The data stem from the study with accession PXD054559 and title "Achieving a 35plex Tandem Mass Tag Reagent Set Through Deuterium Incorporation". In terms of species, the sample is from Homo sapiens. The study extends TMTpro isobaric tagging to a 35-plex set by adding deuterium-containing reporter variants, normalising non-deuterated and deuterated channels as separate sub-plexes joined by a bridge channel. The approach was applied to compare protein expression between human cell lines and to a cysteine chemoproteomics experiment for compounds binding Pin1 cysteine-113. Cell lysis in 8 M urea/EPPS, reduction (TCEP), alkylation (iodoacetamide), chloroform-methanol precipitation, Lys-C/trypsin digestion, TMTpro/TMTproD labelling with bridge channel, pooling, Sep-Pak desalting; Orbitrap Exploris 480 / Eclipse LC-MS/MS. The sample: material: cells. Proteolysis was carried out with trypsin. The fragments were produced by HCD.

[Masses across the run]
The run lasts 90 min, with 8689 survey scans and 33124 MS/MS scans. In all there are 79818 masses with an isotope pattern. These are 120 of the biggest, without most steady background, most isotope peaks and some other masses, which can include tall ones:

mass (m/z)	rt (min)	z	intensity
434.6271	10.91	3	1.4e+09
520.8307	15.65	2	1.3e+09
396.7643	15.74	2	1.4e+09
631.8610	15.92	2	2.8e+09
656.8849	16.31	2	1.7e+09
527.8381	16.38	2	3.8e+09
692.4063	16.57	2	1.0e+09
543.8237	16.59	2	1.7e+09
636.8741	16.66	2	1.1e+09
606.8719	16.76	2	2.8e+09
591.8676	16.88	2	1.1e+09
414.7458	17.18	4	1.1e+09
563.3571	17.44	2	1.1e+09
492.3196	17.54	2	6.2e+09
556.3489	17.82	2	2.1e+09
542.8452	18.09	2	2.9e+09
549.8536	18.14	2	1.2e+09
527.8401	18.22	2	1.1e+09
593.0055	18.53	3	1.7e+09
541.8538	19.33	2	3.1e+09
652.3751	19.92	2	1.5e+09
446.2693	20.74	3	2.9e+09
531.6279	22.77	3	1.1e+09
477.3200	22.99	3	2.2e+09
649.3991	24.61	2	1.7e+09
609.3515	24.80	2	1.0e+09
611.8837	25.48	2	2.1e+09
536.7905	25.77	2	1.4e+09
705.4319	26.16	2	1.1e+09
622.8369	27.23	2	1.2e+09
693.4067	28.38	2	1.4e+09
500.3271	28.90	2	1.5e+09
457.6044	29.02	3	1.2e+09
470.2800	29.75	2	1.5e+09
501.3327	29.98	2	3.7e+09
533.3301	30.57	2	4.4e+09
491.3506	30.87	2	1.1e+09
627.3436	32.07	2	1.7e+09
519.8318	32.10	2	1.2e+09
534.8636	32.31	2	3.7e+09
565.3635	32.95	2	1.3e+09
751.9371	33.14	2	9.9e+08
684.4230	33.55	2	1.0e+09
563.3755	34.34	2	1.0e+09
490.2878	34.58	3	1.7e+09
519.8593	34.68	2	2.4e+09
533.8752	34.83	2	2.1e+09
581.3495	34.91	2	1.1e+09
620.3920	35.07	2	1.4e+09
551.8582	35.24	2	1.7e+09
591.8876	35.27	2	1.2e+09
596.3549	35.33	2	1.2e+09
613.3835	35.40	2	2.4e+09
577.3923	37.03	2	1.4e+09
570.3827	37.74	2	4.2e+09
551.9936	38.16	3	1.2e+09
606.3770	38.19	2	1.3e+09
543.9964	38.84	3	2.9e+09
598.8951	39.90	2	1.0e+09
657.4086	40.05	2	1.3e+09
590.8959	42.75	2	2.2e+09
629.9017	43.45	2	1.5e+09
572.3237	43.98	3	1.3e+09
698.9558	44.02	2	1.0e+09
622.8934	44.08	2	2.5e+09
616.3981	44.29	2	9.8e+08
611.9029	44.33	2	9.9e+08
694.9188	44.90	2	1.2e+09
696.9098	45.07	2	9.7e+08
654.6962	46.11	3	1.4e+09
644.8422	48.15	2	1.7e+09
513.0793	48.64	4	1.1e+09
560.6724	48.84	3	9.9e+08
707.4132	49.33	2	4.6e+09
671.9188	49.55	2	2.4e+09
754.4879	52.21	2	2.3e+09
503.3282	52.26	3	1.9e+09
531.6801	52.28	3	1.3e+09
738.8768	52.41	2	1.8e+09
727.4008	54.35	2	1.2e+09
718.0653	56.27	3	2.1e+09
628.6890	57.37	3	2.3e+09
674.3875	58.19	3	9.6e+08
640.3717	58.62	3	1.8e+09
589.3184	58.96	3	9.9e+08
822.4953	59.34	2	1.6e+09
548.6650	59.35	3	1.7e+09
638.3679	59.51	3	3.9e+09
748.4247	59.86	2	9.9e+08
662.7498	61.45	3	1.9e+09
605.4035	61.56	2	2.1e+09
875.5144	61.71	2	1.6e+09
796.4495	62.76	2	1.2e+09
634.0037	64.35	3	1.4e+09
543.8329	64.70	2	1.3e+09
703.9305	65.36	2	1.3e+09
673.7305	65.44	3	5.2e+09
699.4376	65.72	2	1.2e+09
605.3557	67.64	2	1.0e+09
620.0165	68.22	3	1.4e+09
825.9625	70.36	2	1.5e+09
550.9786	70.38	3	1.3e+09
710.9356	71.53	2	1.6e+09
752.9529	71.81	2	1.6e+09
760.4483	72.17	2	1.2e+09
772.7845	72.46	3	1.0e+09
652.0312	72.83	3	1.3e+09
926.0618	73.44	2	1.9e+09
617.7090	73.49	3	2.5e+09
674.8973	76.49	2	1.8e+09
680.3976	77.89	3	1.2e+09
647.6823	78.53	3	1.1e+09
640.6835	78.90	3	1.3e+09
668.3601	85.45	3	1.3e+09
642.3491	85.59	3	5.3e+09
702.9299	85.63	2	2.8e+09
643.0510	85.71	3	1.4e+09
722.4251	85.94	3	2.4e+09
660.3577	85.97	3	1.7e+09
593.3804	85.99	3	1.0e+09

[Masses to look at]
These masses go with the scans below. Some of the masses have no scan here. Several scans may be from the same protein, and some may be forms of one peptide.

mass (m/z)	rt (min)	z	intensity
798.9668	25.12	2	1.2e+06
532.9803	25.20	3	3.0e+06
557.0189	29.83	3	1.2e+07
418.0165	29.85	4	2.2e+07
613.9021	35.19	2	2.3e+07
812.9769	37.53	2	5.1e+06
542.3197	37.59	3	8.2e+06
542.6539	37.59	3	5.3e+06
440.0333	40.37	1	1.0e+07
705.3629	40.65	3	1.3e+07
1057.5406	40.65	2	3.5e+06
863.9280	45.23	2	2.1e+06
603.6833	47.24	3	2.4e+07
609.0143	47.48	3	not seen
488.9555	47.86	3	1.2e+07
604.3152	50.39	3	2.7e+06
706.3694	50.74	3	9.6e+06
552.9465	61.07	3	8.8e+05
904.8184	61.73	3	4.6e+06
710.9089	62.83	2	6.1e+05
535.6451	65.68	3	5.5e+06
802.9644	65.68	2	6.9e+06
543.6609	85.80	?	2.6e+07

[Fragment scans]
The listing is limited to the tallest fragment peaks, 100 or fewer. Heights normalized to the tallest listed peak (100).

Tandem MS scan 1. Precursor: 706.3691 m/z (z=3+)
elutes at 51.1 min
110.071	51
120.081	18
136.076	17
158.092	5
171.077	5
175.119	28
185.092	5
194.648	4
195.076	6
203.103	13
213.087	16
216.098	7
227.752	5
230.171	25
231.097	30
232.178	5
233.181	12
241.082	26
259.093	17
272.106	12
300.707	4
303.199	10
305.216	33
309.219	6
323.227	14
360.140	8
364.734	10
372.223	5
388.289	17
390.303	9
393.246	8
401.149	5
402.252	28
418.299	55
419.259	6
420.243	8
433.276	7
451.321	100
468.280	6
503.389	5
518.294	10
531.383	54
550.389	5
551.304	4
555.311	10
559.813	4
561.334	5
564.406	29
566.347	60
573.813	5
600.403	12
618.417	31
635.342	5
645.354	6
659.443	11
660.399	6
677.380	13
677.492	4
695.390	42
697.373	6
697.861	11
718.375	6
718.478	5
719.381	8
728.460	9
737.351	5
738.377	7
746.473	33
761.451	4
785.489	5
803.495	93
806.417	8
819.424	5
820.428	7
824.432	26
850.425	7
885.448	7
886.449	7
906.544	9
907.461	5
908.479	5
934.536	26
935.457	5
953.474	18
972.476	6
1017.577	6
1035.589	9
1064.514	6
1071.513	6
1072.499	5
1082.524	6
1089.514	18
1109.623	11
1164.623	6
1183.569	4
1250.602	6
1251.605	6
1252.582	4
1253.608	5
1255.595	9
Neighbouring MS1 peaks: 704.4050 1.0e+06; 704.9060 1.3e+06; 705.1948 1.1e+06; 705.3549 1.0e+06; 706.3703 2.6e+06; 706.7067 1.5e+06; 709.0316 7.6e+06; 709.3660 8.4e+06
Fragment assignments: 451.321 y1; 566.347 y2; 695.390 y3; 824.432 y4; 953.474 y5; 1082.524 y6; 1183.569 y7; 418.299 b1; 531.383 b2; 618.417 b3; 746.473 b4; 803.495 b5; 934.536 b6; 1035.589 b7; 1164.623 b8; 677.380 y3-H2O; 806.417 y4-H2O; 935.457 y5-H2O; 1064.514 y6-H2O; 600.403 b3-H2O; 728.460 b4-H2O; 785.489 b5-H2O; 1017.577 b7-H2O; 390.303 a1; 503.389 a2; 718.478 a4; 906.544 a6; 203.103 internal-TE-CO; 213.087 internal-TE-H2O; 216.098 internal-SQ; 231.097 internal-TE; 241.082 internal-EE-H2O; 259.093 internal-EE; 360.140 internal-TEE; 305.216 tag ion
Peptide call: (tmtpro)-LLSQGMTEEEEDK(tmtpro)
Match confidence: 0.99
Alternative assignments: none close

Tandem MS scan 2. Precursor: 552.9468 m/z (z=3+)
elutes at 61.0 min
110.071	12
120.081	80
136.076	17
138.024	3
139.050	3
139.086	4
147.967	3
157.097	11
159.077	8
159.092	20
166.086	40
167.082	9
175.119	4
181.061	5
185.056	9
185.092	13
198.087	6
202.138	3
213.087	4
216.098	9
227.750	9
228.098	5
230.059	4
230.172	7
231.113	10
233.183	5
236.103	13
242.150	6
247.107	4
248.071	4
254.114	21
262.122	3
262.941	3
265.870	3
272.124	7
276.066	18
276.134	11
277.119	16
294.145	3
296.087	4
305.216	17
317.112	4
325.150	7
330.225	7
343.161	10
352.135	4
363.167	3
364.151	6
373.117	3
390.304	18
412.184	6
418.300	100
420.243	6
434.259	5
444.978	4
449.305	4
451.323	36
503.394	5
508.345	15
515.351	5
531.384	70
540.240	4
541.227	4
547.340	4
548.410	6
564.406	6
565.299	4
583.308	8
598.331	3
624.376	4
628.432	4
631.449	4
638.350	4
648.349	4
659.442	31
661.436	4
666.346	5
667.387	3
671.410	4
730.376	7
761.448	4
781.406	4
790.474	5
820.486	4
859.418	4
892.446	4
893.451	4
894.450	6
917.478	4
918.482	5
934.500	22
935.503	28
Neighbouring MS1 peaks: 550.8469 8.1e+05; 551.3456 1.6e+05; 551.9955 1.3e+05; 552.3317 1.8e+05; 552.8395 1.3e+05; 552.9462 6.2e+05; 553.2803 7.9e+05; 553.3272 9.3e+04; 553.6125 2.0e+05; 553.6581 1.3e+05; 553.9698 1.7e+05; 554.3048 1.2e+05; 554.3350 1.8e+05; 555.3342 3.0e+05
Fragment assignments: 166.086 y1; 294.145 y2; 418.300 b1; 531.384 b2; 659.442 b3; 934.500 b5; 276.134 y2-H2O; 277.119 y2-NH3; 363.167 y3-H2O; 364.151 y3-NH3; 917.478 b5-NH3; 390.304 a1; 631.449 a3; 157.097 internal-PS-CO; 159.077 internal-SA; 167.082 internal-PS-H2O; 185.092 internal-PS; 198.087 internal-SQ-H2O; 213.087 internal-DP; 216.098 internal-SQ; 242.150 internal-LQ; 248.071 internal-C(cam)D-CO; 254.114 internal-PSS-H2O; 272.124 internal-PSS; 276.066 internal-C(cam)D; 343.161 internal-PSSA; 373.117 internal-C(cam)DP; 120.081 imm. F; 305.216 tag ion; 918.482 b5-NH3 isotope
Peptide call: (tmtpro)-LLQC(cam)DPSSASQF
Match confidence: 0.80
Alternative assignments: none close

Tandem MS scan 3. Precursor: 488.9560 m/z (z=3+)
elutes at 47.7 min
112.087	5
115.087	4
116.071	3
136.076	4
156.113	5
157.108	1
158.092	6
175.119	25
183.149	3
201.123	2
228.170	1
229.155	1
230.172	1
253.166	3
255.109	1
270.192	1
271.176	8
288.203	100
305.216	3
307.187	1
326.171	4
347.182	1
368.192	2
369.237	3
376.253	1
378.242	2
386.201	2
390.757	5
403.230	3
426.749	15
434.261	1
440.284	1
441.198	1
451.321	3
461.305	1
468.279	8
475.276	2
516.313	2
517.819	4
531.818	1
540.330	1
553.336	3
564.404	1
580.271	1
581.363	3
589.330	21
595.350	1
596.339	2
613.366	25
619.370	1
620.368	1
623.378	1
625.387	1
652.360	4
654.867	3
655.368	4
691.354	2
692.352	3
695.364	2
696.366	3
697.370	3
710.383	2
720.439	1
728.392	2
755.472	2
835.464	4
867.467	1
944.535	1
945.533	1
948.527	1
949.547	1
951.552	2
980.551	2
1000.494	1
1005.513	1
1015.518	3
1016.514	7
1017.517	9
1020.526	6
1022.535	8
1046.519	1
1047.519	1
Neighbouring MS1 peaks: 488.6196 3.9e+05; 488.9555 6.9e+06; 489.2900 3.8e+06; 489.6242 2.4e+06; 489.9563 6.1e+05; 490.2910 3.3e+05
Fragment assignments: 175.119 y1; 288.203 y2; 403.230 y3; 516.313 y4; 613.366 y5; 307.187 y5++; 728.392 y6; 468.279 b1; 581.363 b2; 369.237 b3++; 426.749 b4++; 949.547 b5; 475.276 b5++; 531.818 b6++; 589.330 b7++; 157.108 y1-H2O; 158.092 y1-NH3; 270.192 y2-H2O; 271.176 y2-NH3; 386.201 y3-NH3; 595.350 y5-H2O; 596.339 y5-NH3; 710.383 y6-H2O; 867.467 y7-NH3; 980.551 y8-NH3; 720.439 b3-NH3; 835.464 b4-NH3; 440.284 a1; 326.171 internal-DPI; 441.198 internal-DPID; 112.087 imm. R-NH3; 136.076 imm. Y; 305.216 tag ion
Peptide call: (tmtpro)-YLRDPIDLR
Match confidence: 0.99
Alternative assignments: none close

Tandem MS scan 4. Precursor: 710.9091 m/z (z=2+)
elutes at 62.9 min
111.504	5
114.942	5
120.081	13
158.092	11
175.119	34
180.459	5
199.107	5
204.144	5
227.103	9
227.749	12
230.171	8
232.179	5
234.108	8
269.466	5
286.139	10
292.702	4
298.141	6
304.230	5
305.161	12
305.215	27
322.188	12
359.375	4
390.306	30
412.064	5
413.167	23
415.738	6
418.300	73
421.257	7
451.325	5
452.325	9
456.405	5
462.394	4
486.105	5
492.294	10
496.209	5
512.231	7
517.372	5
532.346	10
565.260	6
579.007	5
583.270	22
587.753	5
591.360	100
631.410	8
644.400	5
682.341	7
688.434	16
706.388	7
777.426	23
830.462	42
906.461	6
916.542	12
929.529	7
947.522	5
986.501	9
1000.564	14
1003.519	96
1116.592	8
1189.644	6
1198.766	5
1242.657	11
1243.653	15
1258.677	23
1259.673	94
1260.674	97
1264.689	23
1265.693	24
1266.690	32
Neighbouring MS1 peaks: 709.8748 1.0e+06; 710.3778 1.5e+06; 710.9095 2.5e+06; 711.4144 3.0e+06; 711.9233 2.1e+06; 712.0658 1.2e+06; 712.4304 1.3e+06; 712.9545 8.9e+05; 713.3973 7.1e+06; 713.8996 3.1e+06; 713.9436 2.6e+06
Fragment assignments: 175.119 y1; 322.188 y2; 421.257 y3; 492.294 y4; 591.360 y5; 706.388 y6; 777.426 y7; 906.461 y8; 1003.519 y9; 418.300 b1; 644.400 b3; 830.462 b5; 929.529 b6; 1000.564 b7; 158.092 y1-NH3; 305.161 y2-NH3; 986.501 y9-NH3; 390.306 a1; 199.107 internal-PE-CO; 227.103 internal-PE; 286.139 internal-ADV; 298.141 internal-PEA; 413.167 internal-PEAD; 583.270 internal-PEADVA; 120.081 imm. F; 305.215 tag ion
Peptide call: (tmtpro)-LPEADVAVFR
Match confidence: 0.99
Alternative assignments: none close

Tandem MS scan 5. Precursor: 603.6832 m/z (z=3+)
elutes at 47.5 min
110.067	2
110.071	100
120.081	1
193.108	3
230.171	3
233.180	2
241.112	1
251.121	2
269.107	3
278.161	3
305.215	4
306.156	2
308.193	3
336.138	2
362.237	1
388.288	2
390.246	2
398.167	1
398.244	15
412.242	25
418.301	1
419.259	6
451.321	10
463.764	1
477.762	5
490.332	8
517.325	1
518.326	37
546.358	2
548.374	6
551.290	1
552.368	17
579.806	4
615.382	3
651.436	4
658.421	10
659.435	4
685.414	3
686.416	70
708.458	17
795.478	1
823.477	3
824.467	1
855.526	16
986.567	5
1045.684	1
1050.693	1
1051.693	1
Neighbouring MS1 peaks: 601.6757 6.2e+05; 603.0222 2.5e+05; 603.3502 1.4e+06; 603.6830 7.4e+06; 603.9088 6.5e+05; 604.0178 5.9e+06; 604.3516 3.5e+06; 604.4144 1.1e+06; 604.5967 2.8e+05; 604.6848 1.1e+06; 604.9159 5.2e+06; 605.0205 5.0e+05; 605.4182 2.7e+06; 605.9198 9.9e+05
Fragment assignments: 451.321 y1; 552.368 y2; 651.436 y3; 708.458 y4; 855.526 y5; 986.567 y6; 362.237 b1; 419.259 b2; 518.326 b3; 615.382 b4; 686.416 b5; 823.477 b6; 412.242 b6++; 477.762 b7++; 579.806 b9++; 490.332 a3; 658.421 a5; 795.478 a6; 241.112 internal-HM-CO; 269.107 internal-HM; 306.156 internal-PAH; 336.138 internal-MFG; 110.071 imm. H; 120.081 imm. F; 305.215 tag ion
Peptide call: (tmtpro)-GGVPAHMFGVTK(tmtpro)
Match confidence: 0.99
Alternative assignments: none close

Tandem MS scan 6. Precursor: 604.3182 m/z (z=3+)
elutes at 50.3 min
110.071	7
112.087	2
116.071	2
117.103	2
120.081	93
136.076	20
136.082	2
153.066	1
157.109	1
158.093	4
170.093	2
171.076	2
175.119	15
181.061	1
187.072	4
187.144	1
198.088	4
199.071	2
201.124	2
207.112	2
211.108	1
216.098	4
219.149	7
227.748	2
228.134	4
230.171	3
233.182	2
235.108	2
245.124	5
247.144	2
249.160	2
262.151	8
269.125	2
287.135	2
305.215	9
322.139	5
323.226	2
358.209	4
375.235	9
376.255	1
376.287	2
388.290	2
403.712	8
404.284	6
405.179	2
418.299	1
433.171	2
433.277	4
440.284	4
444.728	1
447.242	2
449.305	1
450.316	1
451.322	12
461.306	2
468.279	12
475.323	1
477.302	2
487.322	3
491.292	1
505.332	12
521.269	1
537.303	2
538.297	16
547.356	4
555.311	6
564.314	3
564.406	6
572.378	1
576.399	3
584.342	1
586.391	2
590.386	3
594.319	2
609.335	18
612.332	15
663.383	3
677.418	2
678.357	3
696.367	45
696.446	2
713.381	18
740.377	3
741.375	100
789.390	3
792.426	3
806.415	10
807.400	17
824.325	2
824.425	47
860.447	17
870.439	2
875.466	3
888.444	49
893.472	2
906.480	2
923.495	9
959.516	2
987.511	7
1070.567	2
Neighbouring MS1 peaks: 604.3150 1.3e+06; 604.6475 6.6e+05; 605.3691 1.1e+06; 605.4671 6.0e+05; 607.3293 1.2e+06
Fragment assignments: 175.119 y1; 262.151 y2; 375.235 y3; 538.297 y4; 609.335 y5; 696.367 y6; 824.425 y7; 923.495 y8; 1070.567 y9; 468.279 b1; 555.311 b2; 612.332 b3; 741.375 b4; 888.444 b5; 987.511 b6; 157.109 y1-H2O; 158.093 y1-NH3; 245.124 y2-NH3; 358.209 y3-NH3; 521.269 y4-NH3; 678.357 y6-H2O; 806.415 y7-H2O; 807.400 y7-NH3; 403.712 y7-H2O++; 537.303 b2-H2O; 594.319 b3-H2O; 870.439 b5-H2O; 440.284 a1; 584.342 a3; 713.381 a4; 860.447 a5; 959.516 a6; 187.072 internal-GE; 198.088 internal-QS-H2O; 201.124 internal-LS; 207.112 internal-AY-CO; 216.098 internal-QS; 219.149 internal-FV-CO; 228.134 internal-VQ; 235.108 internal-AY; 247.144 internal-FV; 269.125 internal-QSA-H2O; 287.135 internal-QSA; 322.139 internal-SAY; 112.087 imm. R-NH3; 120.081 imm. F; 136.076 imm. Y; 305.215 tag ion
Peptide call: (tmtpro)-YSGEFVQSAYLSR
Match confidence: 0.99
Alternative assignments: none close

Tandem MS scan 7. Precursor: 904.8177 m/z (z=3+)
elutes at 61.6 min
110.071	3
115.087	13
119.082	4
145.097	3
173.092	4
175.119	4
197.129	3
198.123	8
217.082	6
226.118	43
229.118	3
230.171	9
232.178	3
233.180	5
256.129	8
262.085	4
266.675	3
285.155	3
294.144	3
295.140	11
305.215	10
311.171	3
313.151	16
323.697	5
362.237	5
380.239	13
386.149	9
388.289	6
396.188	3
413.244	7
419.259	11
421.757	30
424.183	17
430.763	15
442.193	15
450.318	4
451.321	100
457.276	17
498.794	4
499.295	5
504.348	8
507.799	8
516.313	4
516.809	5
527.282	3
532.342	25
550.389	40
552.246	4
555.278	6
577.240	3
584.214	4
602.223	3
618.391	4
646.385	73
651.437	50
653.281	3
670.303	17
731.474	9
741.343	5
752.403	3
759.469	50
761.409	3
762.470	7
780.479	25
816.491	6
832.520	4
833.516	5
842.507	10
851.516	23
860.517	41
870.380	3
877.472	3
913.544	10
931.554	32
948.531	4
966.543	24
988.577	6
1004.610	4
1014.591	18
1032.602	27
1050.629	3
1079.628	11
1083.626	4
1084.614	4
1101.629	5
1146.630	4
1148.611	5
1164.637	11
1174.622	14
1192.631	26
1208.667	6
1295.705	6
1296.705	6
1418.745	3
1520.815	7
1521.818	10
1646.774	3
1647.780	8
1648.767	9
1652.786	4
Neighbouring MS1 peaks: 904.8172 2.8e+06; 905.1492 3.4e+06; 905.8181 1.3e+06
Fragment assignments: 451.321 y1; 550.389 y2; 651.437 y3; 780.479 y4; 851.516 y5; 966.543 y6; 1079.628 y7; 1208.667 y8; 1295.705 y9; 1520.815 y11; 362.237 b1; 419.259 b2; 532.342 b3; 646.385 b4; 759.469 b5; 860.517 b6; 931.554 b7; 1032.602 b8; 1192.631 b9; 762.470 y4-H2O; 948.531 y6-H2O; 752.403 y11-NH3++; 842.507 b6-H2O; 913.544 b7-H2O; 1014.591 b8-H2O; 1174.622 b9-H2O; 504.348 a3; 618.391 a4; 731.474 a5; 832.520 a6; 1004.610 a8; 1164.637 a9; 145.097 internal-TA-CO; 173.092 internal-TA; 198.123 internal-PQ-CO; 217.082 internal-SE; 226.118 internal-PQ; 229.118 internal-LD; 262.085 internal-TC(cam); 285.155 internal-GIN; 295.140 internal-PQS-H2O; 313.151 internal-PQS; 386.149 internal-C(cam)PQ; 442.193 internal-PQSE; 555.278 internal-PQSEL; 670.303 internal-PQSELD; 305.215 tag ion; 1296.705 y9 isotope; 1521.818 y11 isotope
Peptide call: (tmtpro)-GGINLTATC(cam)PQSELDAETVK(tmtpro)
Match confidence: 0.99
Alternative assignments: none close

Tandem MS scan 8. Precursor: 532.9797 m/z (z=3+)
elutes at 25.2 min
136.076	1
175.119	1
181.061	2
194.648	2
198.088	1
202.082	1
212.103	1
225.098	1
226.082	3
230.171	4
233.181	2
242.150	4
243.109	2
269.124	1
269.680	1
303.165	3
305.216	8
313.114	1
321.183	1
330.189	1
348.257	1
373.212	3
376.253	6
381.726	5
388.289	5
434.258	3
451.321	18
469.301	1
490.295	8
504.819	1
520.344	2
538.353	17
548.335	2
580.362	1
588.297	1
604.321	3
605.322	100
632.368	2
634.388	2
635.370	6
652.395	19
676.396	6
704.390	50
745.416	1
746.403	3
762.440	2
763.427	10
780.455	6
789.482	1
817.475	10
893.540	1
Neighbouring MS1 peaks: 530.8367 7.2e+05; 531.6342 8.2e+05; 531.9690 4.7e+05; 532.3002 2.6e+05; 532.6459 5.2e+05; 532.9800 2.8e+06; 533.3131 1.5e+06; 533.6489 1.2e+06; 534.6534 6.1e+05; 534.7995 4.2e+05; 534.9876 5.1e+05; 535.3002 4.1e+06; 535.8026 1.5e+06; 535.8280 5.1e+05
Fragment assignments: 451.321 y1; 538.353 y2; 269.680 y2++; 652.395 y3; 780.455 y4; 893.540 y5; 376.253 b1; 490.295 b2; 605.322 b3; 704.390 b4; 817.475 b5; 520.344 y2-H2O; 634.388 y3-H2O; 635.370 y3-NH3; 762.440 y4-H2O; 763.427 y4-NH3; 381.726 y4-H2O++; 588.297 b3-NH3; 348.257 a1; 676.396 a4; 789.482 a5; 202.082 internal-NS; 242.150 internal-IQ; 243.109 internal-QN; 305.216 tag ion
Peptide call: (tmtpro)-ANDVIQNSK(tmtpro)
Match confidence: 0.99
Alternative assignments: none close

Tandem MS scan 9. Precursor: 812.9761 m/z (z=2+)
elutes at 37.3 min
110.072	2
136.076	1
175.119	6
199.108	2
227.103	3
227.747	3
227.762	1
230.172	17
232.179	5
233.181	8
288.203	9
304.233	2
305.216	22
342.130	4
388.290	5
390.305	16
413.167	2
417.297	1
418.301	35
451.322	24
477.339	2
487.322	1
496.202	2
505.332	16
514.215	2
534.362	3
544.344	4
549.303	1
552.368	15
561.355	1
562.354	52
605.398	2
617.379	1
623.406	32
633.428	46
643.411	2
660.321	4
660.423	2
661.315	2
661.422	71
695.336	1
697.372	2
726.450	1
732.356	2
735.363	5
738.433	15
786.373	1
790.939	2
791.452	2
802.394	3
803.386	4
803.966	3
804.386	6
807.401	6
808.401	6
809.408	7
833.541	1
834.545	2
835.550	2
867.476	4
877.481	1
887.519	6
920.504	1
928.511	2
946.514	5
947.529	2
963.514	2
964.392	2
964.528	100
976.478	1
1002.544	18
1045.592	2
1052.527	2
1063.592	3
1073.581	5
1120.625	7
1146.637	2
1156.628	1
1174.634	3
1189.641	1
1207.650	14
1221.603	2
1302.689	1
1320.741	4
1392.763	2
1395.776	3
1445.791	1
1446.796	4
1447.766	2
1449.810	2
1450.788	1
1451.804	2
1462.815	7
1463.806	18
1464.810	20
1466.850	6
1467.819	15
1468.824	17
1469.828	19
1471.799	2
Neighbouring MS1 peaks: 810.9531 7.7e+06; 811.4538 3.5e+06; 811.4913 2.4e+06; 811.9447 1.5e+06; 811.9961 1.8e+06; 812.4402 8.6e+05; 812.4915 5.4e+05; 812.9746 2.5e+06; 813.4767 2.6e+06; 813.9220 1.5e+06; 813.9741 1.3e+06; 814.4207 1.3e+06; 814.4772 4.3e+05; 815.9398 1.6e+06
Fragment assignments: 451.322 y1; 552.368 y2; 623.406 y3; 738.433 y4; 867.476 y5; 964.528 y6; 1063.592 y7; 1120.625 y8; 1207.650 y9; 418.301 b1; 505.332 b2; 562.354 b3; 661.422 b4; 887.519 b6; 1002.544 b7; 1073.581 b8; 1174.634 b9; 605.398 y3-H2O; 946.514 y6-H2O; 1045.592 y7-H2O; 1189.641 y9-H2O; 487.322 b2-H2O; 544.344 b3-H2O; 643.411 b4-H2O; 1156.628 b9-H2O; 390.305 a1; 477.339 a2; 534.362 a3; 633.428 a4; 1146.637 a9; 803.966 p-H2O++; 199.108 internal-PE-CO; 227.103 internal-PE; 342.130 internal-PED; 413.167 internal-PEDA; 514.215 internal-PEDAT; 305.216 tag ion
Peptide call: (tmtpro)-LSGVPEDATK(tmtpro)
Match confidence: 0.99
Alternative assignments: none close

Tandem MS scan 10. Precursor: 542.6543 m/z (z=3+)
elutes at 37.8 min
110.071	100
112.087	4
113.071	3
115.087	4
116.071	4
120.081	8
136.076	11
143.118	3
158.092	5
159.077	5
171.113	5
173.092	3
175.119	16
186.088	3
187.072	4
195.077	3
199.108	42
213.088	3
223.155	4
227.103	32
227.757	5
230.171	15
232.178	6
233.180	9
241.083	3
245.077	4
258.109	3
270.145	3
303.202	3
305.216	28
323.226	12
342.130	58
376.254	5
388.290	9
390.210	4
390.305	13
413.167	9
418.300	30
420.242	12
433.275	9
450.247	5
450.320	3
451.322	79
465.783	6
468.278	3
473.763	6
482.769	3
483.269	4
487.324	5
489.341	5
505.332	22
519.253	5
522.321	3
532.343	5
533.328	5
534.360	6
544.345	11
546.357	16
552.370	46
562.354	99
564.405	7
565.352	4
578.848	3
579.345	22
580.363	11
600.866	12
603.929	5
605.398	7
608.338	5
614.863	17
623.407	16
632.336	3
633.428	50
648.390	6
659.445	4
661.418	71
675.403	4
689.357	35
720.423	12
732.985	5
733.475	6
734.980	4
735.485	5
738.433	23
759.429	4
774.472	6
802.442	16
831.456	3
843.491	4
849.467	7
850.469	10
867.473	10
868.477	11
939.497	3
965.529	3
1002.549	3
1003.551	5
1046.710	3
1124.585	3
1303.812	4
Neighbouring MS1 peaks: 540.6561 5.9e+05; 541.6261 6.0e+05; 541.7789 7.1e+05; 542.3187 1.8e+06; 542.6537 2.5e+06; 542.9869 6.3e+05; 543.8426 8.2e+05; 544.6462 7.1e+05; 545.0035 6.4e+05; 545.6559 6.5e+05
Fragment assignments: 451.322 y1; 552.370 y2; 623.407 y3; 738.433 y4; 867.473 y5; 482.769 y6++; 418.300 b1; 505.332 b2; 562.354 b3; 661.418 b4; 1002.549 b7; 605.398 y3-H2O; 303.202 y3-H2O++; 720.423 y4-H2O; 849.467 y5-H2O; 473.763 y6-H2O++; 487.324 b2-H2O; 544.345 b3-H2O; 390.305 a1; 534.360 a3; 633.428 a4; 342.130 internal-PED; 413.167 internal-PEDA; 305.216 tag ion; 483.269 y6++ isotope; 850.469 y5-H2O isotope; 868.477 y5 isotope; 1003.551 b7 isotope
Peptide call: (tmtpro)-LSGVPEDATK(tmtpro) picked at isotope +1
Match confidence: 0.99
Alternative assignments: none close

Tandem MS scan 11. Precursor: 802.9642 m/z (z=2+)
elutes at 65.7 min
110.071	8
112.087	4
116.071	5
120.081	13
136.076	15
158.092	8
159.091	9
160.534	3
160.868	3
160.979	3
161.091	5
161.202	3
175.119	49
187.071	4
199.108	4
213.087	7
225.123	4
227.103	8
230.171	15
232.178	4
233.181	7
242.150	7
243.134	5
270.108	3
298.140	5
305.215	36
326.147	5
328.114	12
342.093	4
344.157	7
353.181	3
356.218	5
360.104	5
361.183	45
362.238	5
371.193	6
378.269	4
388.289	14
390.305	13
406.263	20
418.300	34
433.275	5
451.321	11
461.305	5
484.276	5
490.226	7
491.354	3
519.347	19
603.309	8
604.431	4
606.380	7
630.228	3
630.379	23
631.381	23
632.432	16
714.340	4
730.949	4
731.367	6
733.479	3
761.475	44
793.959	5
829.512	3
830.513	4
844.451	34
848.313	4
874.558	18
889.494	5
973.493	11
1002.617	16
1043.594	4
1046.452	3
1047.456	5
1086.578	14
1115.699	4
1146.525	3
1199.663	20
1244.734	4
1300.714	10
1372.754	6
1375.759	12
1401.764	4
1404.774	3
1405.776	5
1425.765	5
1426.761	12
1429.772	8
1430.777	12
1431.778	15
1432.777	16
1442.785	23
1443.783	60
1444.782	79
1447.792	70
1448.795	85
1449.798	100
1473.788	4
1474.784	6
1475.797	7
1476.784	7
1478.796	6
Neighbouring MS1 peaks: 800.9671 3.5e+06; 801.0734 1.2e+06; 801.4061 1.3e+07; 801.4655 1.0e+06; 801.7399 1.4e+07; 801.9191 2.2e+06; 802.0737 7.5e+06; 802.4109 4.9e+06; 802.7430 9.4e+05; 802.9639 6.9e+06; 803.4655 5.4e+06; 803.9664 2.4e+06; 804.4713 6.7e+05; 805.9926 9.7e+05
Fragment assignments: 175.119 y1; 361.183 y3; 490.226 y4; 603.309 y5; 731.367 y6; 844.451 y7; 973.493 y8; 1086.578 y9; 1199.663 y10; 406.263 b1; 519.347 b2; 632.432 b3; 761.475 b4; 874.558 b5; 1002.617 b6; 1115.699 b7; 1244.734 b8; 158.092 y1-NH3; 344.157 y3-NH3; 714.340 y6-NH3; 378.269 a1; 491.354 a2; 604.431 a3; 733.479 a4; 793.959 p-H2O++; 353.181 internal-ELQ-H2O; 356.218 internal-LLE; 371.193 internal-ELQ; 484.276 internal-LELQ; 112.087 imm. R-NH3; 305.215 tag ion
Peptide call: (tmtpro)-TLLELQLEGER
Match confidence: 0.99
Alternative assignments: none close

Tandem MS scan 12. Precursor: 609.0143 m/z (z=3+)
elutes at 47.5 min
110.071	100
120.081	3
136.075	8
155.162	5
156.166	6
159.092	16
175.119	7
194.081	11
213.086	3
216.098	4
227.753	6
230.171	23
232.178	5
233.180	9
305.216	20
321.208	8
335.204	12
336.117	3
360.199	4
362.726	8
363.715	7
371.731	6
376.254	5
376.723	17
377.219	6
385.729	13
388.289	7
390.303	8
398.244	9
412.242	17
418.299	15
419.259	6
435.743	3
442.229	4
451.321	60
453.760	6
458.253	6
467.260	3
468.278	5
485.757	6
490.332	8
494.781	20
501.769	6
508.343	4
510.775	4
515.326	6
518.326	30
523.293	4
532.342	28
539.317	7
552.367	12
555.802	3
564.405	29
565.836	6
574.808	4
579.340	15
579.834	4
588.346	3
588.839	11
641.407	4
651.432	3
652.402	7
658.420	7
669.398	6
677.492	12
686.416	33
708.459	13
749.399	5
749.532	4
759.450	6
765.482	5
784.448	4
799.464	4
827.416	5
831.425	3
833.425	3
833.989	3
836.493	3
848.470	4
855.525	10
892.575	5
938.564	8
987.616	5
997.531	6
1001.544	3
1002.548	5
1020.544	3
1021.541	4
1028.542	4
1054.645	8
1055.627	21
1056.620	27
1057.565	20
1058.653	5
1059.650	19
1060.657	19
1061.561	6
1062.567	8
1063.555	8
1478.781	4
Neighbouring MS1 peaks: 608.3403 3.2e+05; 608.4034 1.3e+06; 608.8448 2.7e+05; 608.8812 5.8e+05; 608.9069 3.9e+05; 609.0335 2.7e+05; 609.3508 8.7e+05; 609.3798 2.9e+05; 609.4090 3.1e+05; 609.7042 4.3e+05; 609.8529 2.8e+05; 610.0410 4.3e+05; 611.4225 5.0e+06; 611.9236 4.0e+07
Relative to scan 5, this peptide measures about 15.99 Da heavier. The peaks in common include that scan's b3, b5, b6++, y1, y2, y3, y4 and y5. Moved by the same mass, divided by the ion's charge: that scan's b7++ to 485.757, y6 to 1002.548.
Fragment assignments: 451.321 y1; 552.367 y2; 651.432 y3; 708.459 y4; 855.525 y5; 1002.548 y6; 419.259 b2; 518.326 b3; 686.416 b5; 412.242 b6++; 485.757 b7++; 938.564 y6-CH4SO; 490.332 a3; 658.420 a5; 110.071 imm. H; 120.081 imm. F; 305.216 tag ion
Peptide call: (tmtpro)-GGVPAHM(ox)FGVTK(tmtpro)
Match confidence: 0.99
Alternative assignments: none close
Further peaks fit a co-eluting peptide: (tmtpro)-LNHTYSQLLK(tmtpro) (3+, m/z 609.03): 532.342 b2; 564.405 y2; 669.398 b3; 677.492 y3; 892.575 y5; 1020.544 b6

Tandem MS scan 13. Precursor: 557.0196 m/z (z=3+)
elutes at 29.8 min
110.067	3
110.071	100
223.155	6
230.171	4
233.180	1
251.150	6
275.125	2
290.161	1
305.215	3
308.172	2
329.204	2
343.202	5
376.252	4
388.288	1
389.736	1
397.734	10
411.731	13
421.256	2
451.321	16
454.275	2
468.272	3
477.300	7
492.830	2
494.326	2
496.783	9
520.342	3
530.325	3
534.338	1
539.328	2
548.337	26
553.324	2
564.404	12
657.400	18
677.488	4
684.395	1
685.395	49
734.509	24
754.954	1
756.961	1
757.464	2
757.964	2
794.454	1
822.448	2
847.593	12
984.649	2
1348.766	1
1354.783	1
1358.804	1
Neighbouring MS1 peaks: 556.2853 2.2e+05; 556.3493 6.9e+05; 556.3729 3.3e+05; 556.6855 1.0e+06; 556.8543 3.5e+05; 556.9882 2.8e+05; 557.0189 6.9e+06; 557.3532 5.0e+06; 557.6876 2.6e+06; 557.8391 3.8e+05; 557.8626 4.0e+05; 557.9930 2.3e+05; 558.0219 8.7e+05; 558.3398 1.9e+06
Fragment assignments: 451.321 y1; 564.404 y2; 677.488 y3; 734.509 y4; 847.593 y5; 984.649 y6; 492.830 y6++; 376.252 b1; 477.300 b2; 548.337 b3; 685.395 b4; 343.202 b4++; 822.448 b5; 411.731 b5++; 468.272 b6++; 496.783 b7++; 553.324 b8++; 530.325 b3-H2O; 520.342 a3; 657.400 a4; 794.454 a5; 223.155 internal-HL-CO; 251.150 internal-HL; 275.125 internal-HH; 308.172 internal-HLG; 421.256 internal-HLGL; 110.071 imm. H; 305.215 tag ion
Peptide call: (tmtpro)-ATAHHLGLLK(tmtpro)
Match confidence: 0.99
Alternative assignments: none close

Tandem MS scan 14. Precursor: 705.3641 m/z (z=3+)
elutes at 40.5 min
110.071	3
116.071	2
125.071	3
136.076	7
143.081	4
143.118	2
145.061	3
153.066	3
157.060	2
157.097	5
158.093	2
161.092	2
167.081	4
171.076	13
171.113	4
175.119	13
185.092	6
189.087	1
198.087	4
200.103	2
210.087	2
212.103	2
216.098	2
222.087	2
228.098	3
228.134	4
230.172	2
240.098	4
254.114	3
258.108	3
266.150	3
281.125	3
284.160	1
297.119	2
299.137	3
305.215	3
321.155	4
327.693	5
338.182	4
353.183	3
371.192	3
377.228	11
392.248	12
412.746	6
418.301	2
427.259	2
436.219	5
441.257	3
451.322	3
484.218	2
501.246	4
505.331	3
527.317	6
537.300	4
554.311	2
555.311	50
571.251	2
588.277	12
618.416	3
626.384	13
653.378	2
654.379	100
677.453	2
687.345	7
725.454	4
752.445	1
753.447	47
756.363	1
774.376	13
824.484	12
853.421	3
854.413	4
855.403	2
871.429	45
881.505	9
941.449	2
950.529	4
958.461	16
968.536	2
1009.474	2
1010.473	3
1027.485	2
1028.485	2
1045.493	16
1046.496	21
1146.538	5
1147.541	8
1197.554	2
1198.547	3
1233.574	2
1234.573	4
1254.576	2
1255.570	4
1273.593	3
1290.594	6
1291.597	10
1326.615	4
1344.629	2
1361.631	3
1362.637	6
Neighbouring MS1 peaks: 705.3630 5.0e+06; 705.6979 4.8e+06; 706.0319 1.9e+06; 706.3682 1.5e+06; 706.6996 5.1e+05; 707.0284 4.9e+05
Fragment assignments: 175.119 y1; 338.182 y2; 501.246 y3; 588.277 y4; 687.345 y5; 774.376 y6; 871.429 y7; 436.219 y7++; 958.461 y8; 1045.493 y9; 1146.538 y10; 1233.574 y11; 1290.594 y12; 1361.631 y13; 392.248 b1; 555.311 b2; 654.379 b3; 753.447 b4; 824.484 b5; 881.505 b6; 968.536 b7; 158.093 y1-NH3; 321.155 y2-NH3; 484.218 y3-NH3; 571.251 y4-NH3; 756.363 y6-H2O; 853.421 y7-H2O; 1027.485 y9-H2O; 537.300 b2-H2O; 950.529 b7-H2O; 527.317 a2; 626.384 a3; 725.454 a4; 143.118 internal-VA-CO; 145.061 internal-GS; 157.097 internal-SP-CO; 161.092 internal-ST-CO; 167.081 internal-SP-H2O; 171.076 internal-ST-H2O; 171.113 internal-VA; 185.092 internal-SP; 189.087 internal-ST; 198.087 internal-AGS-H2O; 216.098 internal-AGS; 228.134 internal-VAG; 266.150 internal-PSV-H2O; 284.160 internal-PSV; 371.192 internal-SPSV; 136.076 imm. Y; 305.215 tag ion; 1028.485 y9-H2O isotope
Peptide call: (tmtpro)-SYVVAGSTSSPSVSYYR
Match confidence: 0.99
Alternative assignments: none close

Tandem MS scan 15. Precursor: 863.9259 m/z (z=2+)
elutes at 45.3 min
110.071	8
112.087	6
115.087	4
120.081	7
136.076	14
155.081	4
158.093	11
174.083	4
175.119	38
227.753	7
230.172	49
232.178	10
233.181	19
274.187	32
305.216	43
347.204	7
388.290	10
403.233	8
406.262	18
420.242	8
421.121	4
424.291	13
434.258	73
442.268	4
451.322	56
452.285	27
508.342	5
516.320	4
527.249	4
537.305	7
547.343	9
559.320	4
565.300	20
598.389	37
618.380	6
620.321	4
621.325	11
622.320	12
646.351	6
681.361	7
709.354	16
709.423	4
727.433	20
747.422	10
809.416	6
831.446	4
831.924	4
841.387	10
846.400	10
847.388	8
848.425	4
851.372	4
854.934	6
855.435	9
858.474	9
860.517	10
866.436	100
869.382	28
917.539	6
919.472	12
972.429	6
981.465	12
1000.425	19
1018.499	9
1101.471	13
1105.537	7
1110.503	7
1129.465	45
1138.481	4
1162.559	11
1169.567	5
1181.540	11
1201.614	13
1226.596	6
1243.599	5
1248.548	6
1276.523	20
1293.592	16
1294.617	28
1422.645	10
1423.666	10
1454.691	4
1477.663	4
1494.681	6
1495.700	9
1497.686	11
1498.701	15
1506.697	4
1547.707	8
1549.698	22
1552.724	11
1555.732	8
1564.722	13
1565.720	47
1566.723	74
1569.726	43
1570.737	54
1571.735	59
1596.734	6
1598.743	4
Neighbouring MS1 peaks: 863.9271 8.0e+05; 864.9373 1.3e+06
Fragment assignments: 451.322 y1; 598.389 y2; 727.433 y3; 858.474 y4; 1018.499 y5; 1105.537 y6; 1162.559 y7; 1293.592 y8; 434.258 b1; 565.300 b2; 622.320 b3; 709.354 b4; 869.382 b5; 1000.425 b6; 1129.465 b7; 709.423 y3-H2O; 851.372 b5-H2O; 406.262 a1; 537.305 a2; 681.361 a4; 841.387 a5; 972.429 a6; 1101.471 a7; 421.121 internal-C(cam)ME; 120.081 imm. F; 305.216 tag ion
Peptide call: (tmtpro)-EMGSC(cam)MEFK(tmtpro)
Match confidence: 0.99
Alternative assignments: none close

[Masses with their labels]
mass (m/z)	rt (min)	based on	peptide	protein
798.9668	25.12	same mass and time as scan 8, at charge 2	(tmtpro)-ANDVIQNSK(tmtpro)	RPRD1A (or a close relative)
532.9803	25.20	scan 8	(tmtpro)-ANDVIQNSK(tmtpro)	RPRD1A (or a close relative)
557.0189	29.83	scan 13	(tmtpro)-ATAHHLGLLK(tmtpro)	DRG1
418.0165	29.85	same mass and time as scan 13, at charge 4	(tmtpro)-ATAHHLGLLK(tmtpro)	DRG1
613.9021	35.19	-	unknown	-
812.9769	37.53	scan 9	(tmtpro)-LSGVPEDATK(tmtpro)	RBM6
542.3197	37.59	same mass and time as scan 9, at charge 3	(tmtpro)-LSGVPEDATK(tmtpro)	RBM6
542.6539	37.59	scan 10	(tmtpro)-LSGVPEDATK(tmtpro) picked at isotope +1	RBM6
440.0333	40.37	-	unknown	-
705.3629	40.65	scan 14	(tmtpro)-SYVVAGSTSSPSVSYYR	PIK3R4
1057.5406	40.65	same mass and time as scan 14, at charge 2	(tmtpro)-SYVVAGSTSSPSVSYYR	PIK3R4
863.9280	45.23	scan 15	(tmtpro)-EMGSC(cam)MEFK(tmtpro)	RBM6
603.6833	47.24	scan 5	(tmtpro)-GGVPAHMFGVTK(tmtpro)	ECD
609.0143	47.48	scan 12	(tmtpro)-GGVPAHM(ox)FGVTK(tmtpro)	ECD
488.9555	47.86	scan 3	(tmtpro)-YLRDPIDLR	ECD
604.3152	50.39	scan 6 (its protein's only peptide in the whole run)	(tmtpro)-YSGEFVQSAYLSR	MED12 (rests on one peptide)
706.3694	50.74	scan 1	(tmtpro)-LLSQGMTEEEEDK(tmtpro)	PIK3R4
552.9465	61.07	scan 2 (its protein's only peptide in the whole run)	(tmtpro)-LLQC(cam)DPSSASQF (uncertain)	HPCAL1 (or a close relative), if the peptide is right (rests on one peptide)
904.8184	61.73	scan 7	(tmtpro)-GGINLTATC(cam)PQSELDAETVK(tmtpro)	DRG1
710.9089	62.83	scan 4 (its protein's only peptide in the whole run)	(tmtpro)-LPEADVAVFR	TEP1 (rests on one peptide)
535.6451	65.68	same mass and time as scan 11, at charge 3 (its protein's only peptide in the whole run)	(tmtpro)-TLLELQLEGER	GIGYF1 (rests on one peptide)
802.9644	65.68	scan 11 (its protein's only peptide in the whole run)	(tmtpro)-TLLELQLEGER	GIGYF1 (rests on one peptide)
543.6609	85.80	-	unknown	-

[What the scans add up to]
- Scans 1 and 14: 2 peptides of Phosphoinositide 3-kinase regulatory subunit 4 (PIK3R4, Q99570). These scans cover residues 774-786 and 1276-1292 of its 1358 residues.
- Scans 3, 5 and 12: 2 peptides of Protein ecdysoneless homolog (ECD, O95905). These scans cover residues 69-80 and 236-244 of its 644 residues.
- Scans 7 and 13: 2 peptides of Developmentally-regulated GTP-binding protein 1 (DRG1, Q9Y295). These scans cover residues 23-32 and 187-206 of its 367 residues.
- Scans 9, 10 and 15: 2 peptides of RNA-binding protein 6 (RBM6, P78332). These scans cover residues 273-281 and 460-469 of its 1123 residues.